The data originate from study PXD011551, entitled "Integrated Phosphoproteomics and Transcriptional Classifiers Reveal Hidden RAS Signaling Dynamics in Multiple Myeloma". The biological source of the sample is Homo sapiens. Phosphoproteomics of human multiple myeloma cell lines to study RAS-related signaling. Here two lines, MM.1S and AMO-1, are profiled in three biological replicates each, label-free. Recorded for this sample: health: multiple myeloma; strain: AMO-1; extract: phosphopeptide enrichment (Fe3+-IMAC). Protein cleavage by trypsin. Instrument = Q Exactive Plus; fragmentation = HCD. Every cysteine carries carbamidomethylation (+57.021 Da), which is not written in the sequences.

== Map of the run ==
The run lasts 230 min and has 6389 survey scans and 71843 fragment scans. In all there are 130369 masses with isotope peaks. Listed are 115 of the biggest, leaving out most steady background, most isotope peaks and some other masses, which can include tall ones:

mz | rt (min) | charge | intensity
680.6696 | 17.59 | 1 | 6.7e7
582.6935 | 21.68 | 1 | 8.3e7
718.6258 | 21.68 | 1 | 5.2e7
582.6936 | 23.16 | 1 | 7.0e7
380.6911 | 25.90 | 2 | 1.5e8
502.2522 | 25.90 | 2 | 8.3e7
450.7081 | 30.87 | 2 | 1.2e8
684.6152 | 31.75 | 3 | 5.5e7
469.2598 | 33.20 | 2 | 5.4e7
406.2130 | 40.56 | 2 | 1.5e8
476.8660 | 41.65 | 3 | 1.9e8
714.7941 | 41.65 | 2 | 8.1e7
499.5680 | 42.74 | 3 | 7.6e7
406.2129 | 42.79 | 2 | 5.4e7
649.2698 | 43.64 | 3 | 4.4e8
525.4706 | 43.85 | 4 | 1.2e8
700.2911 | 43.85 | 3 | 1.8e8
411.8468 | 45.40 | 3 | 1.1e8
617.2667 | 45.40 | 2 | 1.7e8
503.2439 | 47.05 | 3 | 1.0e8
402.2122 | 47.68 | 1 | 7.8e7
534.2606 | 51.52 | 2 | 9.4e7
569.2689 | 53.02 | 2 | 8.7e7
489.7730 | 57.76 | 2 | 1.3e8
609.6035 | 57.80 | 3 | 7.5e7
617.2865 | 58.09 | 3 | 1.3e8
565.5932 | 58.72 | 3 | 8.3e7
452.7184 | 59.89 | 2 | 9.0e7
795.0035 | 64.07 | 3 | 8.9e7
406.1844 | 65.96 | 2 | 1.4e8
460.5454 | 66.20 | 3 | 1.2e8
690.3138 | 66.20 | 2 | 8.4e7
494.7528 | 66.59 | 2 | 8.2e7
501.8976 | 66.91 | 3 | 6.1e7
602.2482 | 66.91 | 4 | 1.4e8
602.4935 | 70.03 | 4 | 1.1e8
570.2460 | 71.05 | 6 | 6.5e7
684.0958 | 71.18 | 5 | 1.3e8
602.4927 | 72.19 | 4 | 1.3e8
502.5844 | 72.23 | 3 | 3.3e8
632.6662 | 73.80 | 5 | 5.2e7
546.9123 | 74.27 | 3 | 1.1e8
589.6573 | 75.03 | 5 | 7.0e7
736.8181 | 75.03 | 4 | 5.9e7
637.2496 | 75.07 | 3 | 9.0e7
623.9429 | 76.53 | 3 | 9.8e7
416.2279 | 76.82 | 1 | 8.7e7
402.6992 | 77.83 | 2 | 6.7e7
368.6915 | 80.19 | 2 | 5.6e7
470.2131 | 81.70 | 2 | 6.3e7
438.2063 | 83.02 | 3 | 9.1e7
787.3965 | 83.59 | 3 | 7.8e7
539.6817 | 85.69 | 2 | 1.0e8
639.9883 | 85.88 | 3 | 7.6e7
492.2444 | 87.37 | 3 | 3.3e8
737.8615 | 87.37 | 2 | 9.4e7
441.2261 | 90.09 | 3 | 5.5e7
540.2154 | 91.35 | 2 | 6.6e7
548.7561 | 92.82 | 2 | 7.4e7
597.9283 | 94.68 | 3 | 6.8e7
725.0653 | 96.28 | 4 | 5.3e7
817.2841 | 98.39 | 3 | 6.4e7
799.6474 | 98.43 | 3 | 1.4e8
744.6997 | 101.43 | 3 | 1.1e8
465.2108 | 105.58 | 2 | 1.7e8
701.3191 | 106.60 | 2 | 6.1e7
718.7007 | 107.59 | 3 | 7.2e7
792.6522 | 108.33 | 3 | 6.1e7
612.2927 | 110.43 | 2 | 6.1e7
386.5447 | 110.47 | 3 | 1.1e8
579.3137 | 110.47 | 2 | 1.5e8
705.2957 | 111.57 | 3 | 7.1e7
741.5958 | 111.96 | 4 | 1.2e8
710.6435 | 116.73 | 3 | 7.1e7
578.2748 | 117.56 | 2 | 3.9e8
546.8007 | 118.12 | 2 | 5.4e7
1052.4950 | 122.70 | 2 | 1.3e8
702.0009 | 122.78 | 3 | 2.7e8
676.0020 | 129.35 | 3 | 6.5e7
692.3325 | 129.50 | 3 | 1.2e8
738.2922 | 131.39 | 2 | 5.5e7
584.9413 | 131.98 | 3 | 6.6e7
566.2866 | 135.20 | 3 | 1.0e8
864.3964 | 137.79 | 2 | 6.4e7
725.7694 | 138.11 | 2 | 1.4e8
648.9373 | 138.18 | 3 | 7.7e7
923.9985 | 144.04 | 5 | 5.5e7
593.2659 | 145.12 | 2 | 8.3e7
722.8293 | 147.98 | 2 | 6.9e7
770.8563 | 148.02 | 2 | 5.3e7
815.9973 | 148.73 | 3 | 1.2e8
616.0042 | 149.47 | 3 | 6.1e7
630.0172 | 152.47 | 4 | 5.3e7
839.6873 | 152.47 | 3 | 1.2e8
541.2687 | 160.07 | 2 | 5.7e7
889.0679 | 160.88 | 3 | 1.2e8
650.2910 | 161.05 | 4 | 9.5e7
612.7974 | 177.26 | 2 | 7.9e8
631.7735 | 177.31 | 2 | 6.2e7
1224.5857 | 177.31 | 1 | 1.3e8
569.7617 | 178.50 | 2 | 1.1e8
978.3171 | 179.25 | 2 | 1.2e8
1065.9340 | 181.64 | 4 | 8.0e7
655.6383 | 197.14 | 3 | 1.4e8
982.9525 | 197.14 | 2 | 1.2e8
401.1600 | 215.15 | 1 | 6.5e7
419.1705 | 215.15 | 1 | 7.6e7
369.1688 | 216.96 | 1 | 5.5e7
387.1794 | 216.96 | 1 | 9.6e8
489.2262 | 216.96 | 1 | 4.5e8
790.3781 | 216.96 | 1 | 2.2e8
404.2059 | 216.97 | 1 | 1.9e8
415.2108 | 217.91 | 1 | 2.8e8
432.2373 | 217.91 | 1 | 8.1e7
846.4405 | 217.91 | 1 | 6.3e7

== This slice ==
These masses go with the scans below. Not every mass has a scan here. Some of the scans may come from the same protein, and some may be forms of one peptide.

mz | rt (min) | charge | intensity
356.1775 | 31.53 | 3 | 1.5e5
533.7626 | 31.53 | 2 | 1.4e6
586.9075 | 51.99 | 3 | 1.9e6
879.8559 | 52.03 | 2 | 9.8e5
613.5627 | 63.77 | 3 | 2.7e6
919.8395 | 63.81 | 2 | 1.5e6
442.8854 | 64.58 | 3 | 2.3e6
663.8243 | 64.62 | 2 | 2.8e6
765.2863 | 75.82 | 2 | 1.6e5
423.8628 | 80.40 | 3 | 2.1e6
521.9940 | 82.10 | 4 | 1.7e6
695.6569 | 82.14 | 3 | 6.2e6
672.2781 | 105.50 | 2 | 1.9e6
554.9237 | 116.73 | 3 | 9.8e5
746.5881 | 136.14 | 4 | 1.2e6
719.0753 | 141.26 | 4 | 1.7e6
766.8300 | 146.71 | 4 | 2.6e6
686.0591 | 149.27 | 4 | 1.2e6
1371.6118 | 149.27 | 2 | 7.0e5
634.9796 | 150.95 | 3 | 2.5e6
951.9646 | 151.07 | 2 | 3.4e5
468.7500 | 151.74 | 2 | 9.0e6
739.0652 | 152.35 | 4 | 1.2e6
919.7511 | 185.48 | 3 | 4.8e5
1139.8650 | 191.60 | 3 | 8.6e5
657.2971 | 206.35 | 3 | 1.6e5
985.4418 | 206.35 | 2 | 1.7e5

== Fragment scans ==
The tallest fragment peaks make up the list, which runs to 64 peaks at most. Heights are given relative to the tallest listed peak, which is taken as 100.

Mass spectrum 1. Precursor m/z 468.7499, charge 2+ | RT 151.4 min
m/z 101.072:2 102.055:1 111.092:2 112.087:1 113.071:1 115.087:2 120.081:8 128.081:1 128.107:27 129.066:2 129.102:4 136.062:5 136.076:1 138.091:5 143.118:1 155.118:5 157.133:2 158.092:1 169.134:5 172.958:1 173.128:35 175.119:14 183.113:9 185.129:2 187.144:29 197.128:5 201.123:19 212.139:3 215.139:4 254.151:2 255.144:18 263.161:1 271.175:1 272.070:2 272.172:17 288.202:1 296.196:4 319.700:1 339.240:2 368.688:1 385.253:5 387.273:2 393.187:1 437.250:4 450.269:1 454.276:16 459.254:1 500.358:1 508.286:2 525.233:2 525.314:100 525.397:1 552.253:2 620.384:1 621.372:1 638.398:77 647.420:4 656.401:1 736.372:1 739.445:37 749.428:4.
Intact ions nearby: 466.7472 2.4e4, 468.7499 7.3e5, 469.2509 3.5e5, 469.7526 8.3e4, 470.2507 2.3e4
Annotation:
175.119 → y1
272.172 → y2
385.253 → y3
736.372 → y6
368.688 → y6^2+
201.123 → b2
158.092 → y1-NH3
255.144 → y2-NH3
454.276 → y4-H3PO4
525.314 → y5-H3PO4
263.161 → y5-H3PO4^2+
638.398 → y6-H3PO4
319.700 → y6-H3PO4^2+
739.445 → y7-H3PO4
183.113 → b2-H2O
296.196 → b3-H2O
173.128 → a2
157.133 → internal IA-CO
185.129 → internal IA
187.144 → internal TI-CO
197.128 → internal TI-H2O
215.139 → internal TI
112.087 → R-NH3 immonium
Call: VTIAS[Phospho]LPR
Posterior probability: 0.99

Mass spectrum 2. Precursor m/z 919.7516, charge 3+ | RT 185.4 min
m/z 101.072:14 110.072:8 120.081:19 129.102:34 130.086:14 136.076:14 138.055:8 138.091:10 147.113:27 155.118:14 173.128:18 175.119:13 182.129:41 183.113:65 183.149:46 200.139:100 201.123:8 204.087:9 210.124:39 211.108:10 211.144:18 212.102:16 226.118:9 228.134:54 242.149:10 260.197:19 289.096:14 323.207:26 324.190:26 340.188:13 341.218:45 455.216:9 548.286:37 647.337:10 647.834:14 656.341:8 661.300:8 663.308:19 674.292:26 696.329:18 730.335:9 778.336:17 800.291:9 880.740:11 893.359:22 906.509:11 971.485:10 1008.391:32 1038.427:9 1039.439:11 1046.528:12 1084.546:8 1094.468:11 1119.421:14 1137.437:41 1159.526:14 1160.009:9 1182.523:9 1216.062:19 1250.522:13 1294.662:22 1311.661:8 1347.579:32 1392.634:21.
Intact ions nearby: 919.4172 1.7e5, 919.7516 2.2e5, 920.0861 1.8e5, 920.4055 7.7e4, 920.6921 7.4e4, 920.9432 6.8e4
Annotation:
147.113 → y1
260.197 → y2
548.286 → y4
663.308 → y5
778.336 → y6
893.359 → y7
1008.391 → y8
1137.437 → y9
1250.522 → y10
1347.579 → y11
674.292 → y11^2+
228.134 → b2
341.218 → b3
129.102 → y1-H2O
130.086 → y1-NH3
1119.421 → y9-H2O
1159.526 → y19-H3PO4^2+
1216.062 → y20-H3PO4^2+
210.124 → b2-H2O
211.108 → b2-NH3
323.207 → b3-H2O
324.190 → b3-NH3
1392.634 → b11-NH3
656.341 → b11-H3PO4^2+
696.329 → b11-H2O^2+
101.072 → a1
200.139 → a2
183.149 → internal PL-CO
211.144 → internal PL
212.102 → internal NP
242.149 → internal LQ
289.096 → internal CQ
340.188 → internal PLE
455.216 → internal PLED
120.081 → F immonium
Call: QVLLQNERS[Phospho]FNPLEDDDDCQIK at M+1
Posterior probability: 0.99

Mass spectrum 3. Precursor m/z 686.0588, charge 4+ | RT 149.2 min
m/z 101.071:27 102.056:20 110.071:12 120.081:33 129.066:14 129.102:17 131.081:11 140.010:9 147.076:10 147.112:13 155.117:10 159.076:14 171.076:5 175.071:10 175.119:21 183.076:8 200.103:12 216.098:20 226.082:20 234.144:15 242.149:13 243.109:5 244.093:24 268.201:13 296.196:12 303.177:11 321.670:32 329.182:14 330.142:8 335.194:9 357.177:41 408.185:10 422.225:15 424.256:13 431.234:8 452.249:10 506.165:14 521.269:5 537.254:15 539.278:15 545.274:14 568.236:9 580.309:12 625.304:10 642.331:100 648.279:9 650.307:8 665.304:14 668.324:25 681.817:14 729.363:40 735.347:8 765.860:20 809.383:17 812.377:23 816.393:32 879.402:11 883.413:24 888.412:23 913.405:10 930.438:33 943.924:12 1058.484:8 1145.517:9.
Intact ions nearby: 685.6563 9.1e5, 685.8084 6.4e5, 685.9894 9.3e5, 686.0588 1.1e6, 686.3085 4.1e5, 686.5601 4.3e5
Annotation:
147.112 → y1
234.144 → y2
335.194 → y3
422.225 → y4
537.254 → y5
665.304 → y6
812.377 → y7
883.413 → y8
681.817 → y12^2+
765.860 → y14^2+
809.383 → y15^2+
888.412 → y17^2+
159.076 → b2
129.102 → y1-H2O
648.279 → y6-NH3
879.402 → y17-H2O^2+
943.924 → y18-NH3^2+
506.165 → b5-H2O
539.278 → b6-H3PO4
668.324 → b7-H3PO4
131.081 → a2
357.177 → internal TSPA
101.071 → Q immonium
102.056 → E immonium
110.071 → H immonium
120.081 → F immonium
Call: SAS[Phospho]PTIEAQGTSPAHDNIAFQDSTSK at M+1
Posterior probability: 0.85
Not ruled out: SASPT[Phospho]IEAQGTSPAHDNIAFQDSTSK at M+1 (0.10)
Same sequence; the site is what is uncertain.

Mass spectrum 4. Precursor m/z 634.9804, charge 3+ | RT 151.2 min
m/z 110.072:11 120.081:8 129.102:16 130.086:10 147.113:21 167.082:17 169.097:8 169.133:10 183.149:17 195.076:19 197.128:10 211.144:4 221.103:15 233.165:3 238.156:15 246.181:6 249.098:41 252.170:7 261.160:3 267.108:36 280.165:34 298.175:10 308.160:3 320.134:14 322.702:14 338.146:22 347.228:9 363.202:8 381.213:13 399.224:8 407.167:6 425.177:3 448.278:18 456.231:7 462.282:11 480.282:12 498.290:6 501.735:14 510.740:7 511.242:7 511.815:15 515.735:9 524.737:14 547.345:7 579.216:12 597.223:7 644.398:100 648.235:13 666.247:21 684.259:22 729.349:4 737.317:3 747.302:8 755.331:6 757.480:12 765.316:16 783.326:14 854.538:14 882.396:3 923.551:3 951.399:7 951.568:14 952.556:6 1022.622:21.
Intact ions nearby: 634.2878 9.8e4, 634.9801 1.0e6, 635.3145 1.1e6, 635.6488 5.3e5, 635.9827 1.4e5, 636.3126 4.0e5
Annotation:
147.113 → y1
246.181 → y2
347.228 → y3
448.278 → y4
547.345 → y5
644.398 → y6
322.702 → y6^2+
757.480 → y7
854.538 → y8
267.108 → b2
338.146 → b3
425.177 → b4
597.223 → b6
684.259 → b7
783.326 → b8
882.396 → b9
129.102 → y1-H2O
130.086 → y1-NH3
923.551 → y9-H3PO4
462.282 → y9-H3PO4^2+
1022.622 → y10-H3PO4
511.815 → y10-H3PO4^2+
249.098 → b2-H2O
320.134 → b3-H2O
407.167 → b4-H2O
579.216 → b6-H2O
666.247 → b7-H2O
765.316 → b8-H2O
524.737 → b11-H3PO4^2+
755.331 → a8
169.133 → internal PV-CO
183.149 → internal PL-CO
197.128 → internal PV
211.144 → internal PL
280.165 → internal PVT-H2O
298.175 → internal PVT
399.224 → internal PVTT
498.290 → internal PVTTV
110.072 → H immonium
Call: EHASGDSVVS[Phospho]PLPVTTVK
Posterior probability: 0.99

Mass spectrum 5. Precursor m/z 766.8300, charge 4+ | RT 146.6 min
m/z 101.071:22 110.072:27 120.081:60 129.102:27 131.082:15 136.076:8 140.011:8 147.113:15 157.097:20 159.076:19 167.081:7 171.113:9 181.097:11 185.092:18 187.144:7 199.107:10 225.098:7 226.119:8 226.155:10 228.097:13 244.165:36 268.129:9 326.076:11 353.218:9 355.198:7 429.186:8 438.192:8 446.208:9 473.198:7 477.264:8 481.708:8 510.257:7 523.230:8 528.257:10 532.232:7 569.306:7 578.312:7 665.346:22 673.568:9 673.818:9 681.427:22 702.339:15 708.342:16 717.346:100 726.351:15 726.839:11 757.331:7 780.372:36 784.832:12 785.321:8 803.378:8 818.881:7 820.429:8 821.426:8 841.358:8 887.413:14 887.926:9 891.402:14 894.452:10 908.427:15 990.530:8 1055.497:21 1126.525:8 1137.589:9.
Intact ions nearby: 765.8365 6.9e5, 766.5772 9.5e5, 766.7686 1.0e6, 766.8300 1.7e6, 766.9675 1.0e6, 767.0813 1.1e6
Annotation:
147.113 → y1
477.264 → y4
578.312 → y5
665.346 → y6
780.372 → y7
908.427 → y8
1055.497 → y9
528.257 → y9^2+
1126.525 → y10
803.378 → y14^2+
887.413 → y16^2+
159.076 → b2
326.076 → b3
129.102 → y1-H2O
891.402 → y8-NH3
446.208 → y8-NH3^2+
228.097 → b3-H3PO4
131.082 → a2
101.071 → Q immonium
110.072 → H immonium
120.081 → F immonium
Call: SAS[Phospho]PTIEAQGTS[Phospho]PAHDNIAFQDSTSKDK at M+1
Posterior probability: 0.65
Not ruled out: SAS[Phospho]PTIEAQGT[Phospho]SPAHDNIAFQDSTSKDK at M+1 (0.10); SAS[Phospho]PT[Phospho]IEAQGTSPAHDNIAFQDSTSKDK at M+1 (0.10); other (0.15)
Same sequence; the site is what is uncertain.

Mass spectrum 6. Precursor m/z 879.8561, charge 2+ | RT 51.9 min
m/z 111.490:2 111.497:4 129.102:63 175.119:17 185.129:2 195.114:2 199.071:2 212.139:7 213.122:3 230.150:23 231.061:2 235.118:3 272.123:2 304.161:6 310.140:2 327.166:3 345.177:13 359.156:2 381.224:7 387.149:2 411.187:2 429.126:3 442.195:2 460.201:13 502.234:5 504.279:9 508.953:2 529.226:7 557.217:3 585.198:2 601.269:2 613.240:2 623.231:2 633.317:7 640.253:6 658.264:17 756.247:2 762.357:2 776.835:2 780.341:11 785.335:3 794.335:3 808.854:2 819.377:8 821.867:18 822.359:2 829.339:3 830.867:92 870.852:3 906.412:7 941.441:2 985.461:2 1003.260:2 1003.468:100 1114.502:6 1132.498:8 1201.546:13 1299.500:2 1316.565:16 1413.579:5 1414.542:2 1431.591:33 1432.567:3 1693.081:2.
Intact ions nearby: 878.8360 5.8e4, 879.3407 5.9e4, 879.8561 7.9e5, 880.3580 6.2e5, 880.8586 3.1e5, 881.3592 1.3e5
Annotation:
175.119 → y1
304.161 → y2
504.279 → y4
633.317 → y5
762.357 → y6
819.377 → y7
906.412 → y8
1003.468 → y9
502.234 → y9^2+
1132.498 → y10
1299.500 → y11
1414.542 → y12
829.339 → y14^2+
230.150 → b2
345.177 → b3
460.201 → b4
756.247 → b6
985.461 → y9-H2O
1114.502 → y10-H2O
1201.546 → y11-H3PO4
601.269 → y11-H3PO4^2+
1316.565 → y12-H3PO4
1431.591 → y13-H3PO4
780.341 → y14-H3PO4^2+
212.139 → b2-H2O
213.122 → b2-NH3
327.166 → b3-H2O
442.195 → b4-H2O
529.226 → b5-H3PO4
658.264 → b6-H3PO4
830.867 → parent-H3PO4^2+
870.852 → parent-H2O^2+
231.061 → internal DD
359.156 → internal KDD
Call: TKDDS[Phospho]EPSGEETVER
Posterior probability: 0.99

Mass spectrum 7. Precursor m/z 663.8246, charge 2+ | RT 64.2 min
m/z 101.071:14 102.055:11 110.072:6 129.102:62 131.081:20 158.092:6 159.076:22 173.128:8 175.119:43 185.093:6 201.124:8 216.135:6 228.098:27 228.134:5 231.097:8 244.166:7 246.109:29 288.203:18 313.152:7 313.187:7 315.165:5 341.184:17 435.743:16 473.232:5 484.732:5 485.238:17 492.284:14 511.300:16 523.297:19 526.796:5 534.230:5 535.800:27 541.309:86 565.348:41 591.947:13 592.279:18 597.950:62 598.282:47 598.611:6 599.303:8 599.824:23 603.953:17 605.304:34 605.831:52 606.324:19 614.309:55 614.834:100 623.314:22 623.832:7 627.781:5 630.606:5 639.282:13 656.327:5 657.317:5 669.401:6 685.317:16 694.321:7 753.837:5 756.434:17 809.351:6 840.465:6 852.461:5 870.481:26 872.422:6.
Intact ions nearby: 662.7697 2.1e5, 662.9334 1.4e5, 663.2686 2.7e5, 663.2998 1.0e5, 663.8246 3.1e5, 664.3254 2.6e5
Annotation:
175.119 → y1
288.203 → y2
639.282 → y5
484.732 → y8^2+
159.076 → b2
246.109 → b3
473.232 → b5
158.092 → y1-NH3
541.309 → y5-H3PO4
669.401 → y6-H3PO4
756.434 → y7-H3PO4
870.481 → y8-H3PO4
435.743 → y8-H3PO4^2+
492.284 → y9-H3PO4^2+
535.800 → y10-H3PO4^2+
228.098 → b3-H2O
341.184 → b4-H2O
131.081 → a2
614.834 → parent-H3PO4^2+
173.128 → internal SL-CO
185.093 → internal PS
201.124 → internal SL
216.135 → internal SK
228.134 → internal LN
313.187 → internal SKP
315.165 → internal SLN
Call: SASLNSKPSS[Phospho]LR
Posterior probability: 0.65
Not ruled out: SASLNSKPS[Phospho]SLR (0.30)
Same sequence; the site is what is uncertain.

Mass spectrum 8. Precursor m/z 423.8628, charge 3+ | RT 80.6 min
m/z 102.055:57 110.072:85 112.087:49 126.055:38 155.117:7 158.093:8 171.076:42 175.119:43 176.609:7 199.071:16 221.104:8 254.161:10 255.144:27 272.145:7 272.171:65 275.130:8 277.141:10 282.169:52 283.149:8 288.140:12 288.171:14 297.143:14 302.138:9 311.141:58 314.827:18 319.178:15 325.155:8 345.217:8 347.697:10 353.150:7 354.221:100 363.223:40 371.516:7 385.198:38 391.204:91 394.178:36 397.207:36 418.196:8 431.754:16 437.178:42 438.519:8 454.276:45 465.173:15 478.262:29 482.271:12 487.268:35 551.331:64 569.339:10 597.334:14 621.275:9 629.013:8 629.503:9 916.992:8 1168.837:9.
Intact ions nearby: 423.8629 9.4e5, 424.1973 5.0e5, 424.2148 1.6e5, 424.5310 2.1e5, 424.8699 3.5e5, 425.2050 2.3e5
Annotation:
175.119 → y1
272.171 → y2
325.155 → y5^2+
314.827 → y7^3+
199.071 → b2
465.173 → b4
621.275 → b5
311.141 → b5^2+
158.093 → y1-NH3
254.161 → y2-H2O
255.144 → y2-NH3
454.276 → y4-H3PO4
551.331 → y5-H3PO4
354.221 → y6-H3PO4^2+
487.268 → y8-H3PO4^2+
302.138 → b5-H2O^2+
394.178 → b7-H3PO4^2+
171.076 → a2
437.178 → a4
391.204 → parent-H3PO4^3+
102.055 → E immonium
110.072 → H immonium
112.087 → R-NH3 immonium
Call: [Gln->pyro-Glu]-QSEHRPS[Phospho]LPR
Posterior probability: 0.98

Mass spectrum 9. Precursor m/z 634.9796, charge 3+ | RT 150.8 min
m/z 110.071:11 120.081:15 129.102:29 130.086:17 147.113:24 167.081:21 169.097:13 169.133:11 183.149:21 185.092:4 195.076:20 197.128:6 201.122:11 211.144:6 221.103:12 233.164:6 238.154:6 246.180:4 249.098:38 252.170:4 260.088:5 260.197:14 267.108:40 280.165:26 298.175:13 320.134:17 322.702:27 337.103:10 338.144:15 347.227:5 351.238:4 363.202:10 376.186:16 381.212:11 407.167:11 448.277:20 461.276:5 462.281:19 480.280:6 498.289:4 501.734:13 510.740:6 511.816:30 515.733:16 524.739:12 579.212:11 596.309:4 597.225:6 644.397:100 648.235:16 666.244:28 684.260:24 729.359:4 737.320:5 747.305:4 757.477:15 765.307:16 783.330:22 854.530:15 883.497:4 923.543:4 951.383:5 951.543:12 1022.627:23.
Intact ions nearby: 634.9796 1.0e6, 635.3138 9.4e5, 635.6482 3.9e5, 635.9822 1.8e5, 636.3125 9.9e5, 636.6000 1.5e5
The same precursor as scan 4 and at about the same time. Recurring here: that scan's y1, y2, y3, y4, y6, y6^2+, y7 and y8.
Annotation:
147.113 → y1
246.180 → y2
347.227 → y3
448.277 → y4
644.397 → y6
322.702 → y6^2+
757.477 → y7
854.530 → y8
267.108 → b2
338.144 → b3
597.225 → b6
684.260 → b7
783.330 → b8
129.102 → y1-H2O
130.086 → y1-NH3
923.543 → y9-H3PO4
462.281 → y9-H3PO4^2+
1022.627 → y10-H3PO4
511.816 → y10-H3PO4^2+
249.098 → b2-H2O
320.134 → b3-H2O
407.167 → b4-H2O
579.212 → b6-H2O
666.244 → b7-H2O
765.307 → b8-H2O
524.739 → b11-H3PO4^2+
169.133 → internal PV-CO
183.149 → internal PL-CO
197.128 → internal PV
201.122 → internal VT
211.144 → internal PL
260.088 → internal SGD
280.165 → internal PVT-H2O
298.175 → internal PVT
498.289 → internal PVTTV
110.071 → H immonium
Call: EHASGDSVVS[Phospho]PLPVTTVK
Posterior probability: 0.99

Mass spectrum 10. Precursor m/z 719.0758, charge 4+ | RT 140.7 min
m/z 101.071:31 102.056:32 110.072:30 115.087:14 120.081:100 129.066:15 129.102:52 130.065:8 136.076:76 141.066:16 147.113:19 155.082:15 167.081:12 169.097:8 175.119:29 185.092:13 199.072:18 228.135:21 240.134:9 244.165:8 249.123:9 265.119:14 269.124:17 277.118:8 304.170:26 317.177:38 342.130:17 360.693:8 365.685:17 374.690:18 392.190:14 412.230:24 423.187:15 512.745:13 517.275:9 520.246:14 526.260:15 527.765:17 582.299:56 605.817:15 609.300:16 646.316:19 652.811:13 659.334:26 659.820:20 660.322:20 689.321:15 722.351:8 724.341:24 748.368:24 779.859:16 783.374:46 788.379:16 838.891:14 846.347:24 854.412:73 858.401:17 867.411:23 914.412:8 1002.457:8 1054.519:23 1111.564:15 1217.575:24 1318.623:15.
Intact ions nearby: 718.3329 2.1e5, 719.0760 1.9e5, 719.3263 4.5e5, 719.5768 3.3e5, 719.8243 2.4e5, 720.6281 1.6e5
Annotation:
175.119 → y1
517.275 → y4
646.316 → y5
783.374 → y6
392.190 → y6^2+
854.412 → y7
1054.519 → y9
527.765 → y9^2+
1217.575 → y10
609.300 → y10^2+
1318.623 → y11
659.820 → y11^2+
724.341 → y12^2+
788.379 → y13^2+
838.891 → y14^2+
867.411 → y15^2+
412.230 → b4
858.401 → y15-H2O^2+
582.299 → b6-H3PO4
846.347 → b8-H2O
779.859 → b15-H3PO4^2+
167.081 → internal PS-H2O
169.097 → internal AP
185.092 → internal PS
249.123 → internal FE-CO
265.119 → internal TY
277.118 → internal FE
101.071 → Q immonium
102.056 → E immonium
110.072 → H immonium
120.081 → F immonium
136.076 → Y immonium
660.322 → y11^2+ isotope
Call: RAPSTS[Phospho]PSFEGTQETYTVAHEENVR
Posterior probability: 0.75
Not ruled out: RAPST[Phospho]SPSFEGTQETYTVAHEENVR (0.15)
Same sequence; the site is what is uncertain.

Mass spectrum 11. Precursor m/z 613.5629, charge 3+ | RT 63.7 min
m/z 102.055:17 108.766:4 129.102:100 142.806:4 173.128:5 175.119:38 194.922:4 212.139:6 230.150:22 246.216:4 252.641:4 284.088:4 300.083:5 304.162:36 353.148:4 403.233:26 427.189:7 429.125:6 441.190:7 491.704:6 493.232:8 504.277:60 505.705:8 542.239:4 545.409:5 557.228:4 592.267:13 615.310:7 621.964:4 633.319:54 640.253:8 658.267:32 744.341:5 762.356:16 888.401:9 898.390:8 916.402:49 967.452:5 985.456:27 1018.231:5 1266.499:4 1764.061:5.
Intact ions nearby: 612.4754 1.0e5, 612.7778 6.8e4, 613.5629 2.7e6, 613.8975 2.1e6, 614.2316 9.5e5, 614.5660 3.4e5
Relative to scan 6, this peptide measures about 79.97 Da heavier. Shared peaks include scan 6's b2, y1, y2, y4, y5 and y6.
Annotation:
175.119 → y1
304.162 → y2
403.233 → y3
504.277 → y4
252.641 → y4^2+
633.319 → y5
762.356 → y6
230.150 → b2
615.310 → y5-H2O
888.401 → y8-H3PO4
985.456 → y9-H3PO4
493.232 → y9-H3PO4^2+
212.139 → b2-H2O
658.267 → b6-H3PO4
102.055 → E immonium
Call: TKDDS[Phospho]EPS[Phospho]GEETVER
Posterior probability: 0.95

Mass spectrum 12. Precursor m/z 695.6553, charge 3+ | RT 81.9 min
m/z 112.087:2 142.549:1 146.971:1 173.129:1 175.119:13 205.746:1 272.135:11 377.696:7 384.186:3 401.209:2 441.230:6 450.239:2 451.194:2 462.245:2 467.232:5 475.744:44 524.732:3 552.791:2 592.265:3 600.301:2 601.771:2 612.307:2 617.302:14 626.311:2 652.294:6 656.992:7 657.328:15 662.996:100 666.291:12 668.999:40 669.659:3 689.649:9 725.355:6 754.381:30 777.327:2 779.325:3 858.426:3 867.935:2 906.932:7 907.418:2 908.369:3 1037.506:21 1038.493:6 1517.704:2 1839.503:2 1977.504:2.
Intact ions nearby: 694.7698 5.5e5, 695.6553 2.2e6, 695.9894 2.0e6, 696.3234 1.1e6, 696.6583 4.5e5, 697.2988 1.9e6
Annotation:
175.119 → y1
401.209 → y3
600.301 → y6
657.328 → y7
754.381 → y8
377.696 → y8^2+
1037.506 → y11
907.418 → y18^2+
272.135 → b2
725.355 → b7
441.230 → b8^2+
524.732 → b9^2+
601.771 → b11^2+
666.291 → b12^2+
384.186 → y3-NH3
858.426 → y18-H3PO4^2+
475.744 → b9-H3PO4^2+
552.791 → b11-H3PO4^2+
617.302 → b12-H3PO4^2+
906.932 → b19-H3PO4^2+
662.996 → parent-H3PO4^3+
689.649 → parent-H2O^3+
112.087 → R-NH3 immonium
Call: RDGPGLERS[Phospho]PGEPGGAAPER
Posterior probability: 0.99

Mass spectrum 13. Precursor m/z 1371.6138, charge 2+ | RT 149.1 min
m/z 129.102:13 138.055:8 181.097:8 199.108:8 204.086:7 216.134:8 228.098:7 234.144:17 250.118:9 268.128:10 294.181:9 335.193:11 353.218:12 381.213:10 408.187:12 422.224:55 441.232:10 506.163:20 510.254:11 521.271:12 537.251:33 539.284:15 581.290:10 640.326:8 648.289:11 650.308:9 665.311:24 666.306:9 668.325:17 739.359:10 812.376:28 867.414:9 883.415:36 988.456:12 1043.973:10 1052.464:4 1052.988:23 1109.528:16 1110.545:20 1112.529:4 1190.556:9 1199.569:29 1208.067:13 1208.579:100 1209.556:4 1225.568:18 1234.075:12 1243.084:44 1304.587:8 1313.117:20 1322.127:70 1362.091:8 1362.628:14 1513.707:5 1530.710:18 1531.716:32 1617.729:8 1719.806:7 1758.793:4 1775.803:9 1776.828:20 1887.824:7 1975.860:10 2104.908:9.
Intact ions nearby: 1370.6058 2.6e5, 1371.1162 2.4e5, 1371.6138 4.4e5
Annotation:
234.144 → y2
335.193 → y3
422.224 → y4
537.251 → y5
665.311 → y6
812.376 → y7
883.415 → y8
1110.545 → y10
1225.568 → y11
1362.628 → y12
1530.710 → y14
1617.729 → y15
1775.803 → y17
1052.464 → y20^2+
1208.067 → y23^2+
129.102 → y1-H2O
216.134 → y2-H2O
648.289 → y6-NH3
1513.707 → y14-NH3
1758.793 → y17-NH3
1043.973 → y20-NH3^2+
1199.569 → y23-NH3^2+
228.098 → b3-H3PO4
506.163 → b5-H2O
539.284 → b6-H3PO4
668.325 → b7-H3PO4
739.359 → b8-H3PO4
867.414 → b9-H3PO4
1112.529 → b12-H3PO4
1209.556 → b13-H3PO4
1362.091 → parent-NH3^2+
181.097 → internal PT-H2O
199.108 → internal PT
441.232 → internal PTIE
640.326 → internal PTIEAQ
1208.579 → y23^2+ isotope
1531.716 → y14 isotope
Call: SAS[Phospho]PTIEAQGTSPAHDNIAFQDSTSK at M+2
Posterior probability: 0.90
Not ruled out: S[Phospho]ASPTIEAQGTSPAHDNIAFQDSTSK at M+2 (0.05)
Same sequence; the site is what is uncertain.

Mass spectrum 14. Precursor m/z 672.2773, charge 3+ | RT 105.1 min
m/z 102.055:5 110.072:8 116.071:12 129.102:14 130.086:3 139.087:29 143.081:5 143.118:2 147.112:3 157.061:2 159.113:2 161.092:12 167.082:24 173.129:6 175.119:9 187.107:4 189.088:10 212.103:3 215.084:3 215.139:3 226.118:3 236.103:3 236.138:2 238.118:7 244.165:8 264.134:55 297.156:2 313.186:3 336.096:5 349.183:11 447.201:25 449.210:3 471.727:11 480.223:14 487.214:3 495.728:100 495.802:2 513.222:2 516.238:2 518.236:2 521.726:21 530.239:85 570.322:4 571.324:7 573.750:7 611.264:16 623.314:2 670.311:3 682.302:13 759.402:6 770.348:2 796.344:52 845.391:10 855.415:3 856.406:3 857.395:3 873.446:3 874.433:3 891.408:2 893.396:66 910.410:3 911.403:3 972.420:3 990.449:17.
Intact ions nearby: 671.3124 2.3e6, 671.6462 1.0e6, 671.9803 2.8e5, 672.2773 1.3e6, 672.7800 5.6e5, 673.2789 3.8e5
Annotation: nothing assigned
Call: no reliable match

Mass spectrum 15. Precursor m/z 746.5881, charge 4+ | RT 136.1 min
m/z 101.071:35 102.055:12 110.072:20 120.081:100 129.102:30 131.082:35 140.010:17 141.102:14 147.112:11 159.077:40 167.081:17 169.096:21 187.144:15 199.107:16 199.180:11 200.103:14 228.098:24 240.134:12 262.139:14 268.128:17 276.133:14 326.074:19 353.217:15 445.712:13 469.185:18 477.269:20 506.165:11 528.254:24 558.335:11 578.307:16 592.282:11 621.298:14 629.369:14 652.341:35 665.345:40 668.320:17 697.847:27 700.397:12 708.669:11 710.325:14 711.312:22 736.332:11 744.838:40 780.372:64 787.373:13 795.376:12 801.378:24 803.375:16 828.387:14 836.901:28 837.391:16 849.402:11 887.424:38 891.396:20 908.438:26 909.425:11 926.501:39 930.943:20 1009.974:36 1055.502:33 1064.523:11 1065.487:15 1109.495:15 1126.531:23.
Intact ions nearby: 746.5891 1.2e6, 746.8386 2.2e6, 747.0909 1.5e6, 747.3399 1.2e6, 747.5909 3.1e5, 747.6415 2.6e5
Annotation:
147.112 → y1
262.139 → y2
477.269 → y4
578.307 → y5
665.345 → y6
780.372 → y7
908.438 → y8
1055.502 → y9
528.254 → y9^2+
1126.531 → y10
803.375 → y14^2+
887.424 → y16^2+
930.943 → y17^2+
1009.974 → y19^2+
159.077 → b2
326.074 → b3
129.102 → y1-H2O
891.396 → y8-NH3
445.712 → y8-H2O^2+
1109.495 → y10-NH3
1065.487 → y20-NH3^2+
228.098 → b3-H3PO4
506.165 → b5-H2O
668.320 → b7-H3PO4
131.082 → a2
141.102 → internal PA-CO
169.096 → internal PA
199.107 → internal PT
200.103 → internal AQ
276.133 → internal FQ
101.071 → Q immonium
102.055 → E immonium
110.072 → H immonium
120.081 → F immonium
Call: SAS[Phospho]PTIEAQGTSPAHDNIAFQDSTSKDK
Posterior probability: 0.98

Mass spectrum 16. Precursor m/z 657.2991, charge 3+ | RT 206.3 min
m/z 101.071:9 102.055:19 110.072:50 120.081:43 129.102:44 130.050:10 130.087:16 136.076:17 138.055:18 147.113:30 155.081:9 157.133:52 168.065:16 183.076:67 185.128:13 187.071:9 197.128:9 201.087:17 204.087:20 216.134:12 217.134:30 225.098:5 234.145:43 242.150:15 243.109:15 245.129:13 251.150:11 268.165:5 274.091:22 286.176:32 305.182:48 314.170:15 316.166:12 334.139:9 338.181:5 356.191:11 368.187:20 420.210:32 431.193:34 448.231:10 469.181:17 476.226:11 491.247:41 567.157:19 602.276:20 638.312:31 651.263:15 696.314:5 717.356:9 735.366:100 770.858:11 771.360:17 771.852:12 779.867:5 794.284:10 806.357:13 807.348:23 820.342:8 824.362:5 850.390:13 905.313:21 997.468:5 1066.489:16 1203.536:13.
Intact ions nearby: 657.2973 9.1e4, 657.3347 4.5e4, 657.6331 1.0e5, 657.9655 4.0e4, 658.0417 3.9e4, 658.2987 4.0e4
Annotation:
147.113 → y1
234.145 → y2
305.182 → y3
420.210 → y4
491.247 → y5
638.312 → y6
735.366 → y7
368.187 → y7^2+
850.390 → y8
997.468 → y9
651.263 → y11^2+
130.050 → b1
201.087 → b2
314.170 → b3
129.102 → y1-H2O
130.087 → y1-NH3
216.134 → y2-H2O
717.356 → y7-H2O
1066.489 → y10-H3PO4
1203.536 → y11-H3PO4
602.276 → y11-H3PO4^2+
779.867 → y14-H3PO4^2+
820.342 → y14-NH3^2+
183.076 → b2-H2O
102.055 → a1
286.176 → a3
157.133 → internal AI-CO
185.128 → internal AI
187.071 → internal AD
217.134 → internal PF-CO
242.150 → internal IQ
243.109 → internal QN
245.129 → internal PF
251.150 → internal LH
316.166 → internal PFA
334.139 → internal FAD
356.191 → internal IQN
431.193 → internal DPFA
567.157 → internal HS[Phospho]FD
101.071 → Q immonium
110.072 → H immonium
120.081 → F immonium
Call: [Acetyl]-SAIQNLHS[Phospho]FDPFADASK
Posterior probability: 0.90

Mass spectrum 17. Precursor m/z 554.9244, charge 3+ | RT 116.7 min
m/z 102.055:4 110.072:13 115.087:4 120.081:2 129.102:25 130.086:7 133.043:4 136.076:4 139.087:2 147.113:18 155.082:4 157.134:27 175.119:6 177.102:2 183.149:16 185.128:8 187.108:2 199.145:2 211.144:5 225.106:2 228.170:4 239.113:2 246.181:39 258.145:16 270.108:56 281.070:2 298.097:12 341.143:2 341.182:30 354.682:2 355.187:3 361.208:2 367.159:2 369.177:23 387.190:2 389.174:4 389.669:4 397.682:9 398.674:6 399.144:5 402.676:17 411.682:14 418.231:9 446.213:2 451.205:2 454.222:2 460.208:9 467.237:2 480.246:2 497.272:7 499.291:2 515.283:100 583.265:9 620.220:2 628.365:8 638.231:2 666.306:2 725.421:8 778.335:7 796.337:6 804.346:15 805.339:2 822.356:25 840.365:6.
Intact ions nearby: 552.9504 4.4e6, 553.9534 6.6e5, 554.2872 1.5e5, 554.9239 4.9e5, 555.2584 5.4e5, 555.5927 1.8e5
Annotation:
147.113 → y1
246.181 → y2
361.208 → y3
418.231 → y4
515.283 → y5
258.145 → y5^2+
628.365 → y6
725.421 → y7
185.128 → b2
583.265 → b5
129.102 → y1-H2O
130.086 → y1-NH3
228.170 → y2-H2O
497.272 → y5-H2O
666.306 → b6-H2O
840.365 → b8-H3PO4
157.134 → a2
155.082 → internal PG
183.149 → internal PL-CO
211.144 → internal PL
239.113 → internal HT
270.108 → internal PGD
298.097 → internal CH
369.177 → internal PGDV
399.144 → internal CHT
480.246 → internal PLPGD
110.072 → H immonium
133.043 → C(cam) immonium
Call: ALCHTTSS[Phospho]PLPGDVK
Posterior probability: 0.60
Not ruled out: ALCHTTS[Phospho]SPLPGDVK (0.30); ALCHTT[Phospho]SSPLPGDVK (0.10)
Same sequence; the site is what is uncertain.

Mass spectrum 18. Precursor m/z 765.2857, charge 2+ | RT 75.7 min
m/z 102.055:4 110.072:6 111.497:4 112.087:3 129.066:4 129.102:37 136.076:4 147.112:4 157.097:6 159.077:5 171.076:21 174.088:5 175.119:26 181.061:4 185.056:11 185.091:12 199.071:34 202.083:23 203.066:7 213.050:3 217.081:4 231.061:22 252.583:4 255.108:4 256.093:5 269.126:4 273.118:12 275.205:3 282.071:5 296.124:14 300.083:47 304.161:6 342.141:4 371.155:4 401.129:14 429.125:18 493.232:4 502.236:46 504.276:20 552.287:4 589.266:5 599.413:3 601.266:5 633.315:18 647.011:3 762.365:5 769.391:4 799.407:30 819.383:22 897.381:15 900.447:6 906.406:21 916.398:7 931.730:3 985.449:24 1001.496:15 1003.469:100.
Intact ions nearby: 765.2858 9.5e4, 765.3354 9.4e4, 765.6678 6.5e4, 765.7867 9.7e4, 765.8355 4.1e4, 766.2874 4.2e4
Relative to scan 6, this peptide measures about 229.14 Da lighter. The peaks in common include scan 6's y2, y4, y5, y6, y7, y8, y9 and y9^2+. Moved by the same mass: scan 6's b4 to 231.061 (b2 here).
Annotation:
175.119 → y1
304.161 → y2
504.276 → y4
633.315 → y5
762.365 → y6
819.383 → y7
906.406 → y8
1003.469 → y9
502.236 → y9^2+
231.061 → b2
985.449 → y9-H2O
493.232 → y9-H2O^2+
601.266 → y11-H3PO4^2+
213.050 → b2-H2O
300.083 → b3-H3PO4
429.125 → b4-H3PO4
203.066 → a2
157.097 → internal PS-CO
185.091 → internal PS
371.155 → internal EPSG
102.055 → E immonium
112.087 → R-NH3 immonium
Call: DDS[Phospho]EPSGEETVER
Posterior probability: 0.99

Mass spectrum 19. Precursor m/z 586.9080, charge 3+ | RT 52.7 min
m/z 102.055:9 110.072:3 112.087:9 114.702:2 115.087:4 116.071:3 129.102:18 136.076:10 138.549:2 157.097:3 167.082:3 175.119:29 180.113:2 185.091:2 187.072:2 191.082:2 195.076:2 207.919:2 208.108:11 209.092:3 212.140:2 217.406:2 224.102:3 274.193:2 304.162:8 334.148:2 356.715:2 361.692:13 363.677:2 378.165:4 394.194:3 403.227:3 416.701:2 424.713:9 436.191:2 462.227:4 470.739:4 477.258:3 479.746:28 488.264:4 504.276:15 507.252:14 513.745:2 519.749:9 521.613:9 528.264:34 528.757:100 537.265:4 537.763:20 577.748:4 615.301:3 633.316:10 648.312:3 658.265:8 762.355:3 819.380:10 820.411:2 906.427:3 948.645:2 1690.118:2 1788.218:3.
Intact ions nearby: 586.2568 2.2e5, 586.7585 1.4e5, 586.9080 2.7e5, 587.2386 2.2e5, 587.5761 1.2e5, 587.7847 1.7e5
Same neutral mass as scan 6, at another charge. The peaks in common include that scan's y1, y2, y4, y5, y6, y7 and y8.
Annotation:
175.119 → y1
304.162 → y2
403.227 → y3
504.276 → y4
633.316 → y5
762.355 → y6
819.380 → y7
906.427 → y8
615.301 → y5-H2O
212.140 → b2-H2O
658.265 → b6-H3PO4
378.165 → b7-H3PO4^2+
102.055 → E immonium
112.087 → R-NH3 immonium
Call: TKDDS[Phospho]EPSGEETVER
Posterior probability: 0.75
Not ruled out: T[Phospho]KDDSEPSGEETVER (0.20)
Same sequence; the site is what is uncertain.

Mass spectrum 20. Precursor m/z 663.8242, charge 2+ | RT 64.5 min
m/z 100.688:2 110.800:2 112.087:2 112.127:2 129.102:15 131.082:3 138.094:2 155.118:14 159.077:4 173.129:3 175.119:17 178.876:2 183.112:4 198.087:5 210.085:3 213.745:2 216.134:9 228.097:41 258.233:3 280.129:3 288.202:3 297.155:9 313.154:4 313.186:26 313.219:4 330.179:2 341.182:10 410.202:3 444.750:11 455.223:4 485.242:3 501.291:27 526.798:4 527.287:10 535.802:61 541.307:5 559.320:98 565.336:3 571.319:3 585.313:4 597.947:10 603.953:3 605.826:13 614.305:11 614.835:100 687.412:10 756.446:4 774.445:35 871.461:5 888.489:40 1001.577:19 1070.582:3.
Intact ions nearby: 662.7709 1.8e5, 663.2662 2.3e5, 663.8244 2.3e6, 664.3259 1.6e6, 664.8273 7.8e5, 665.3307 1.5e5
Annotation:
175.119 → y1
288.202 → y2
559.320 → y5
687.412 → y6
774.445 → y7
888.489 → y8
444.750 → y8^2+
1001.577 → y9
501.291 → y9^2+
159.077 → b2
541.307 → y5-H2O
756.446 → y7-H2O
871.461 → y8-NH3
1070.582 → y10-H3PO4
535.802 → y10-H3PO4^2+
571.319 → y11-H3PO4^2+
228.097 → b3-H3PO4
341.182 → b4-H3PO4
455.223 → b5-H3PO4
131.082 → a2
614.835 → parent-H3PO4^2+
216.134 → internal SK
313.186 → internal SKP
330.179 → internal NSK
112.087 → R-NH3 immonium
Call: SAS[Phospho]LNSKPSSLR
Posterior probability: 0.99

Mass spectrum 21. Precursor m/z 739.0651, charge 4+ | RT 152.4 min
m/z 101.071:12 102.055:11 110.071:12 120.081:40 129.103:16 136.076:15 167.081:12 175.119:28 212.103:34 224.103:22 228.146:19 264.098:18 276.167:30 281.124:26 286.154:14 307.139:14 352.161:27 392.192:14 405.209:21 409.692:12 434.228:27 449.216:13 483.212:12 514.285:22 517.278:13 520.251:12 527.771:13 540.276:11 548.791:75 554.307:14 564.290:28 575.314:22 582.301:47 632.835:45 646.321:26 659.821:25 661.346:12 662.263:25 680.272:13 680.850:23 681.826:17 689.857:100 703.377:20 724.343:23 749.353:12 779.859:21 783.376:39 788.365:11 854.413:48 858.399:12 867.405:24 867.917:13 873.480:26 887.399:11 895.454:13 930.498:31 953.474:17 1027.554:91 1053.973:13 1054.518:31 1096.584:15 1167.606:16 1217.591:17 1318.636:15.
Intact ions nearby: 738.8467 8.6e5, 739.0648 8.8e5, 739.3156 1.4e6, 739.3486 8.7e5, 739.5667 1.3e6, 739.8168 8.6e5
Annotation:
175.119 → y1
517.278 → y4
646.321 → y5
783.376 → y6
392.192 → y6^2+
854.413 → y7
953.474 → y8
1054.518 → y9
527.771 → y9^2+
1217.591 → y10
1318.636 → y11
659.821 → y11^2+
724.343 → y12^2+
788.365 → y13^2+
867.405 → y15^2+
228.146 → b2
680.272 → b6
779.859 → y13-NH3^2+
858.399 → y15-H2O^2+
582.301 → b6-H3PO4
662.263 → b6-H2O
101.071 → Q immonium
102.055 → E immonium
110.071 → H immonium
120.081 → F immonium
136.076 → Y immonium
Call: RAPSTS[Phospho]PS[Phospho]FEGTQETYTVAHEENVR
Posterior probability: 0.35
Not ruled out: RAPS[Phospho]TSPS[Phospho]FEGTQETYTVAHEENVR (0.20); RAPSTS[Phospho]PSFEGT[Phospho]QETYTVAHEENVR (0.15); RAPS[Phospho]TSPSFEGT[Phospho]QETYTVAHEENVR (0.10); other (0.20)
Same sequence; the site is what is uncertain.

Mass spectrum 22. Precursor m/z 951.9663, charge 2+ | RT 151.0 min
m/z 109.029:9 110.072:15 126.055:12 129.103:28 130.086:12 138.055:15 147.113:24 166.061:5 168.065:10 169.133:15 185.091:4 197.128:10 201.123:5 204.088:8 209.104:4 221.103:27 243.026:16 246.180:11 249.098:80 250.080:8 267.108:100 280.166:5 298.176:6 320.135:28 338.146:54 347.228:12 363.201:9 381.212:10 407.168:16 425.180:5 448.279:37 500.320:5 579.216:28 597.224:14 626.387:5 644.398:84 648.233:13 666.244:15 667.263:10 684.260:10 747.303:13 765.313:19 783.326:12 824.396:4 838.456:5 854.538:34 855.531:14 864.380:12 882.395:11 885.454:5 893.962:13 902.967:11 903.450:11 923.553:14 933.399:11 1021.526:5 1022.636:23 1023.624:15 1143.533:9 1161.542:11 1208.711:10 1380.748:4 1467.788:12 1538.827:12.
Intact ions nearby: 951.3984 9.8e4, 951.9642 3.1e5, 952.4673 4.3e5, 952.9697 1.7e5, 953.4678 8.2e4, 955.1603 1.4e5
The same neutral mass as scan 9, in a different charge state and at about the same time. Recurring here: that scan's b7, b8, y1, y2, y3, y4, y6 and y8.
Annotation:
147.113 → y1
246.180 → y2
347.228 → y3
448.279 → y4
644.398 → y6
854.538 → y8
1021.526 → y9
267.108 → b2
338.146 → b3
425.180 → b4
597.224 → b6
684.260 → b7
783.326 → b8
882.395 → b9
129.103 → y1-H2O
130.086 → y1-NH3
626.387 → y6-H2O
923.553 → y9-H3PO4
1022.636 → y10-H3PO4
1208.711 → y12-H3PO4
1467.788 → y15-H3PO4
1538.827 → y16-H3PO4
838.456 → y17-H3PO4^2+
249.098 → b2-H2O
320.135 → b3-H2O
407.168 → b4-H2O
579.216 → b6-H2O
666.244 → b7-H2O
765.313 → b8-H2O
864.380 → b9-H2O
1161.542 → b12-H3PO4
902.967 → parent-H3PO4^2+
169.133 → internal PV-CO
197.128 → internal PV
201.123 → internal VT
209.104 → internal HA
280.166 → internal PVT-H2O
298.176 → internal PVT
110.072 → H immonium
Call: EHASGDSVVS[Phospho]PLPVTTVK
Posterior probability: 0.99

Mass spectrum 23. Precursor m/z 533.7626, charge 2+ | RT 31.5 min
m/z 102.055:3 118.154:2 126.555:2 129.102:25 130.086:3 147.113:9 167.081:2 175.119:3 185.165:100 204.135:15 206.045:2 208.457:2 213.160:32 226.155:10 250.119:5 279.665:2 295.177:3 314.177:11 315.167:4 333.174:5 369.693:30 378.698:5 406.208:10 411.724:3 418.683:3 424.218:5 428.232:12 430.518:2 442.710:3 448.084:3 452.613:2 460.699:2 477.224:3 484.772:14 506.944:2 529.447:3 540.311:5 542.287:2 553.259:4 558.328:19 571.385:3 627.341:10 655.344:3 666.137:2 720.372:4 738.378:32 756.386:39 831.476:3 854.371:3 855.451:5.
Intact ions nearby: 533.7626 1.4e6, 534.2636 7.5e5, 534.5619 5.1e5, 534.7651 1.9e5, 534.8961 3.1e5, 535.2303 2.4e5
Annotation:
147.113 → y1
204.135 → y2
333.174 → y3
558.328 → y5
279.665 → y5^2+
854.371 → y7
477.224 → y8^2+
213.160 → b2
129.102 → y1-H2O
130.086 → y1-NH3
315.167 → y3-H2O
540.311 → y5-H2O
627.341 → y6-H3PO4
314.177 → y6-H3PO4^2+
756.386 → y7-H3PO4
378.698 → y7-H3PO4^2+
418.683 → y7-H2O^2+
855.451 → y8-H3PO4
428.232 → y8-H3PO4^2+
411.724 → b8-H3PO4^2+
185.165 → a2
484.772 → parent-H3PO4^2+
226.155 → internal PK
102.055 → E immonium
Call: LVES[Phospho]PKEGK
Posterior probability: 0.99

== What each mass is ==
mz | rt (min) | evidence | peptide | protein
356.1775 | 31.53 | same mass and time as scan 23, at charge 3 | LVES[Phospho]PKEGK | CCNL2
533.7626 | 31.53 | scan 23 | LVES[Phospho]PKEGK | CCNL2
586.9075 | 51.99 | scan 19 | TKDDS[Phospho]EPSGEETVER (site uncertain) | IRAG2
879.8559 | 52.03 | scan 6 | TKDDS[Phospho]EPSGEETVER | IRAG2
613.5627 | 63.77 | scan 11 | TKDDS[Phospho]EPS[Phospho]GEETVER | IRAG2
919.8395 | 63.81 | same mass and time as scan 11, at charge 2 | TKDDS[Phospho]EPS[Phospho]GEETVER | IRAG2
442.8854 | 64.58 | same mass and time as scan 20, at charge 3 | SAS[Phospho]LNSKPSSLR | IRAG2
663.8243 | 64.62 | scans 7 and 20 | SAS[Phospho]LNSKPSSLR | IRAG2
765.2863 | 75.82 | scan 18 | DDS[Phospho]EPSGEETVER | IRAG2
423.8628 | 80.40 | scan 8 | [Gln->pyro-Glu]-QSEHRPS[Phospho]LPR | IRAG2
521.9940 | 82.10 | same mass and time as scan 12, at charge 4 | RDGPGLERS[Phospho]PGEPGGAAPER | SIRT1
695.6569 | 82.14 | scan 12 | RDGPGLERS[Phospho]PGEPGGAAPER | SIRT1
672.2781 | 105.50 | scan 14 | not assigned | -
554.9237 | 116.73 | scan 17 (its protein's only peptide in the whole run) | ALCHTTSS[Phospho]PLPGDVK (site uncertain) | AZI2 (rests on one peptide)
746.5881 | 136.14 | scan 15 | SAS[Phospho]PTIEAQGTSPAHDNIAFQDSTSKDK | IRAG2
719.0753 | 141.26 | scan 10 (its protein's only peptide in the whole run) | RAPSTS[Phospho]PSFEGTQETYTVAHEENVR (site uncertain) | MCRIP2 (rests on one peptide)
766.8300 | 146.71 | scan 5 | SAS[Phospho]PTIEAQGTS[Phospho]PAHDNIAFQDSTSKDK at M+1 (site uncertain) | IRAG2
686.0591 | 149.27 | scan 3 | SAS[Phospho]PTIEAQGTSPAHDNIAFQDSTSK at M+1 (site uncertain) | IRAG2
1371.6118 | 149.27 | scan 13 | SAS[Phospho]PTIEAQGTSPAHDNIAFQDSTSK at M+2 (site uncertain) | IRAG2
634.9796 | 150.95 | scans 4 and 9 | EHASGDSVVS[Phospho]PLPVTTVK | IRAG2
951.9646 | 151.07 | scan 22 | EHASGDSVVS[Phospho]PLPVTTVK | IRAG2
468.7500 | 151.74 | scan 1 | VTIAS[Phospho]LPR | IRAG2
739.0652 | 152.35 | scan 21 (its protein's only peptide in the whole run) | RAPSTS[Phospho]PS[Phospho]FEGTQETYTVAHEENVR (site uncertain) | MCRIP2 (rests on one peptide)
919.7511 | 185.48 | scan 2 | QVLLQNERS[Phospho]FNPLEDDDDCQIK at M+1 | IRAG2
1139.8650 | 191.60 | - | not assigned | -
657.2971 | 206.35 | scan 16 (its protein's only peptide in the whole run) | [Acetyl]-SAIQNLHS[Phospho]FDPFADASK | EIF1 (rests on one peptide)
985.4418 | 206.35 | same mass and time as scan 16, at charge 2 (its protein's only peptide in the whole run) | [Acetyl]-SAIQNLHS[Phospho]FDPFADASK | EIF1 (rests on one peptide)

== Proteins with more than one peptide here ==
- Scans 1, 2, 3, 4, 5, 6, 7, 8, 9, 11, 13, 15, 18, 19, 20 and 22: 9 peptides of Inositol 1,4,5-triphosphate receptor associated 2 (IRAG2, Q12912). These scans cover residues 129-156, 176-193, 337-358, 361-372, 374-381, 412-421 and 440-454 of its 555 residues.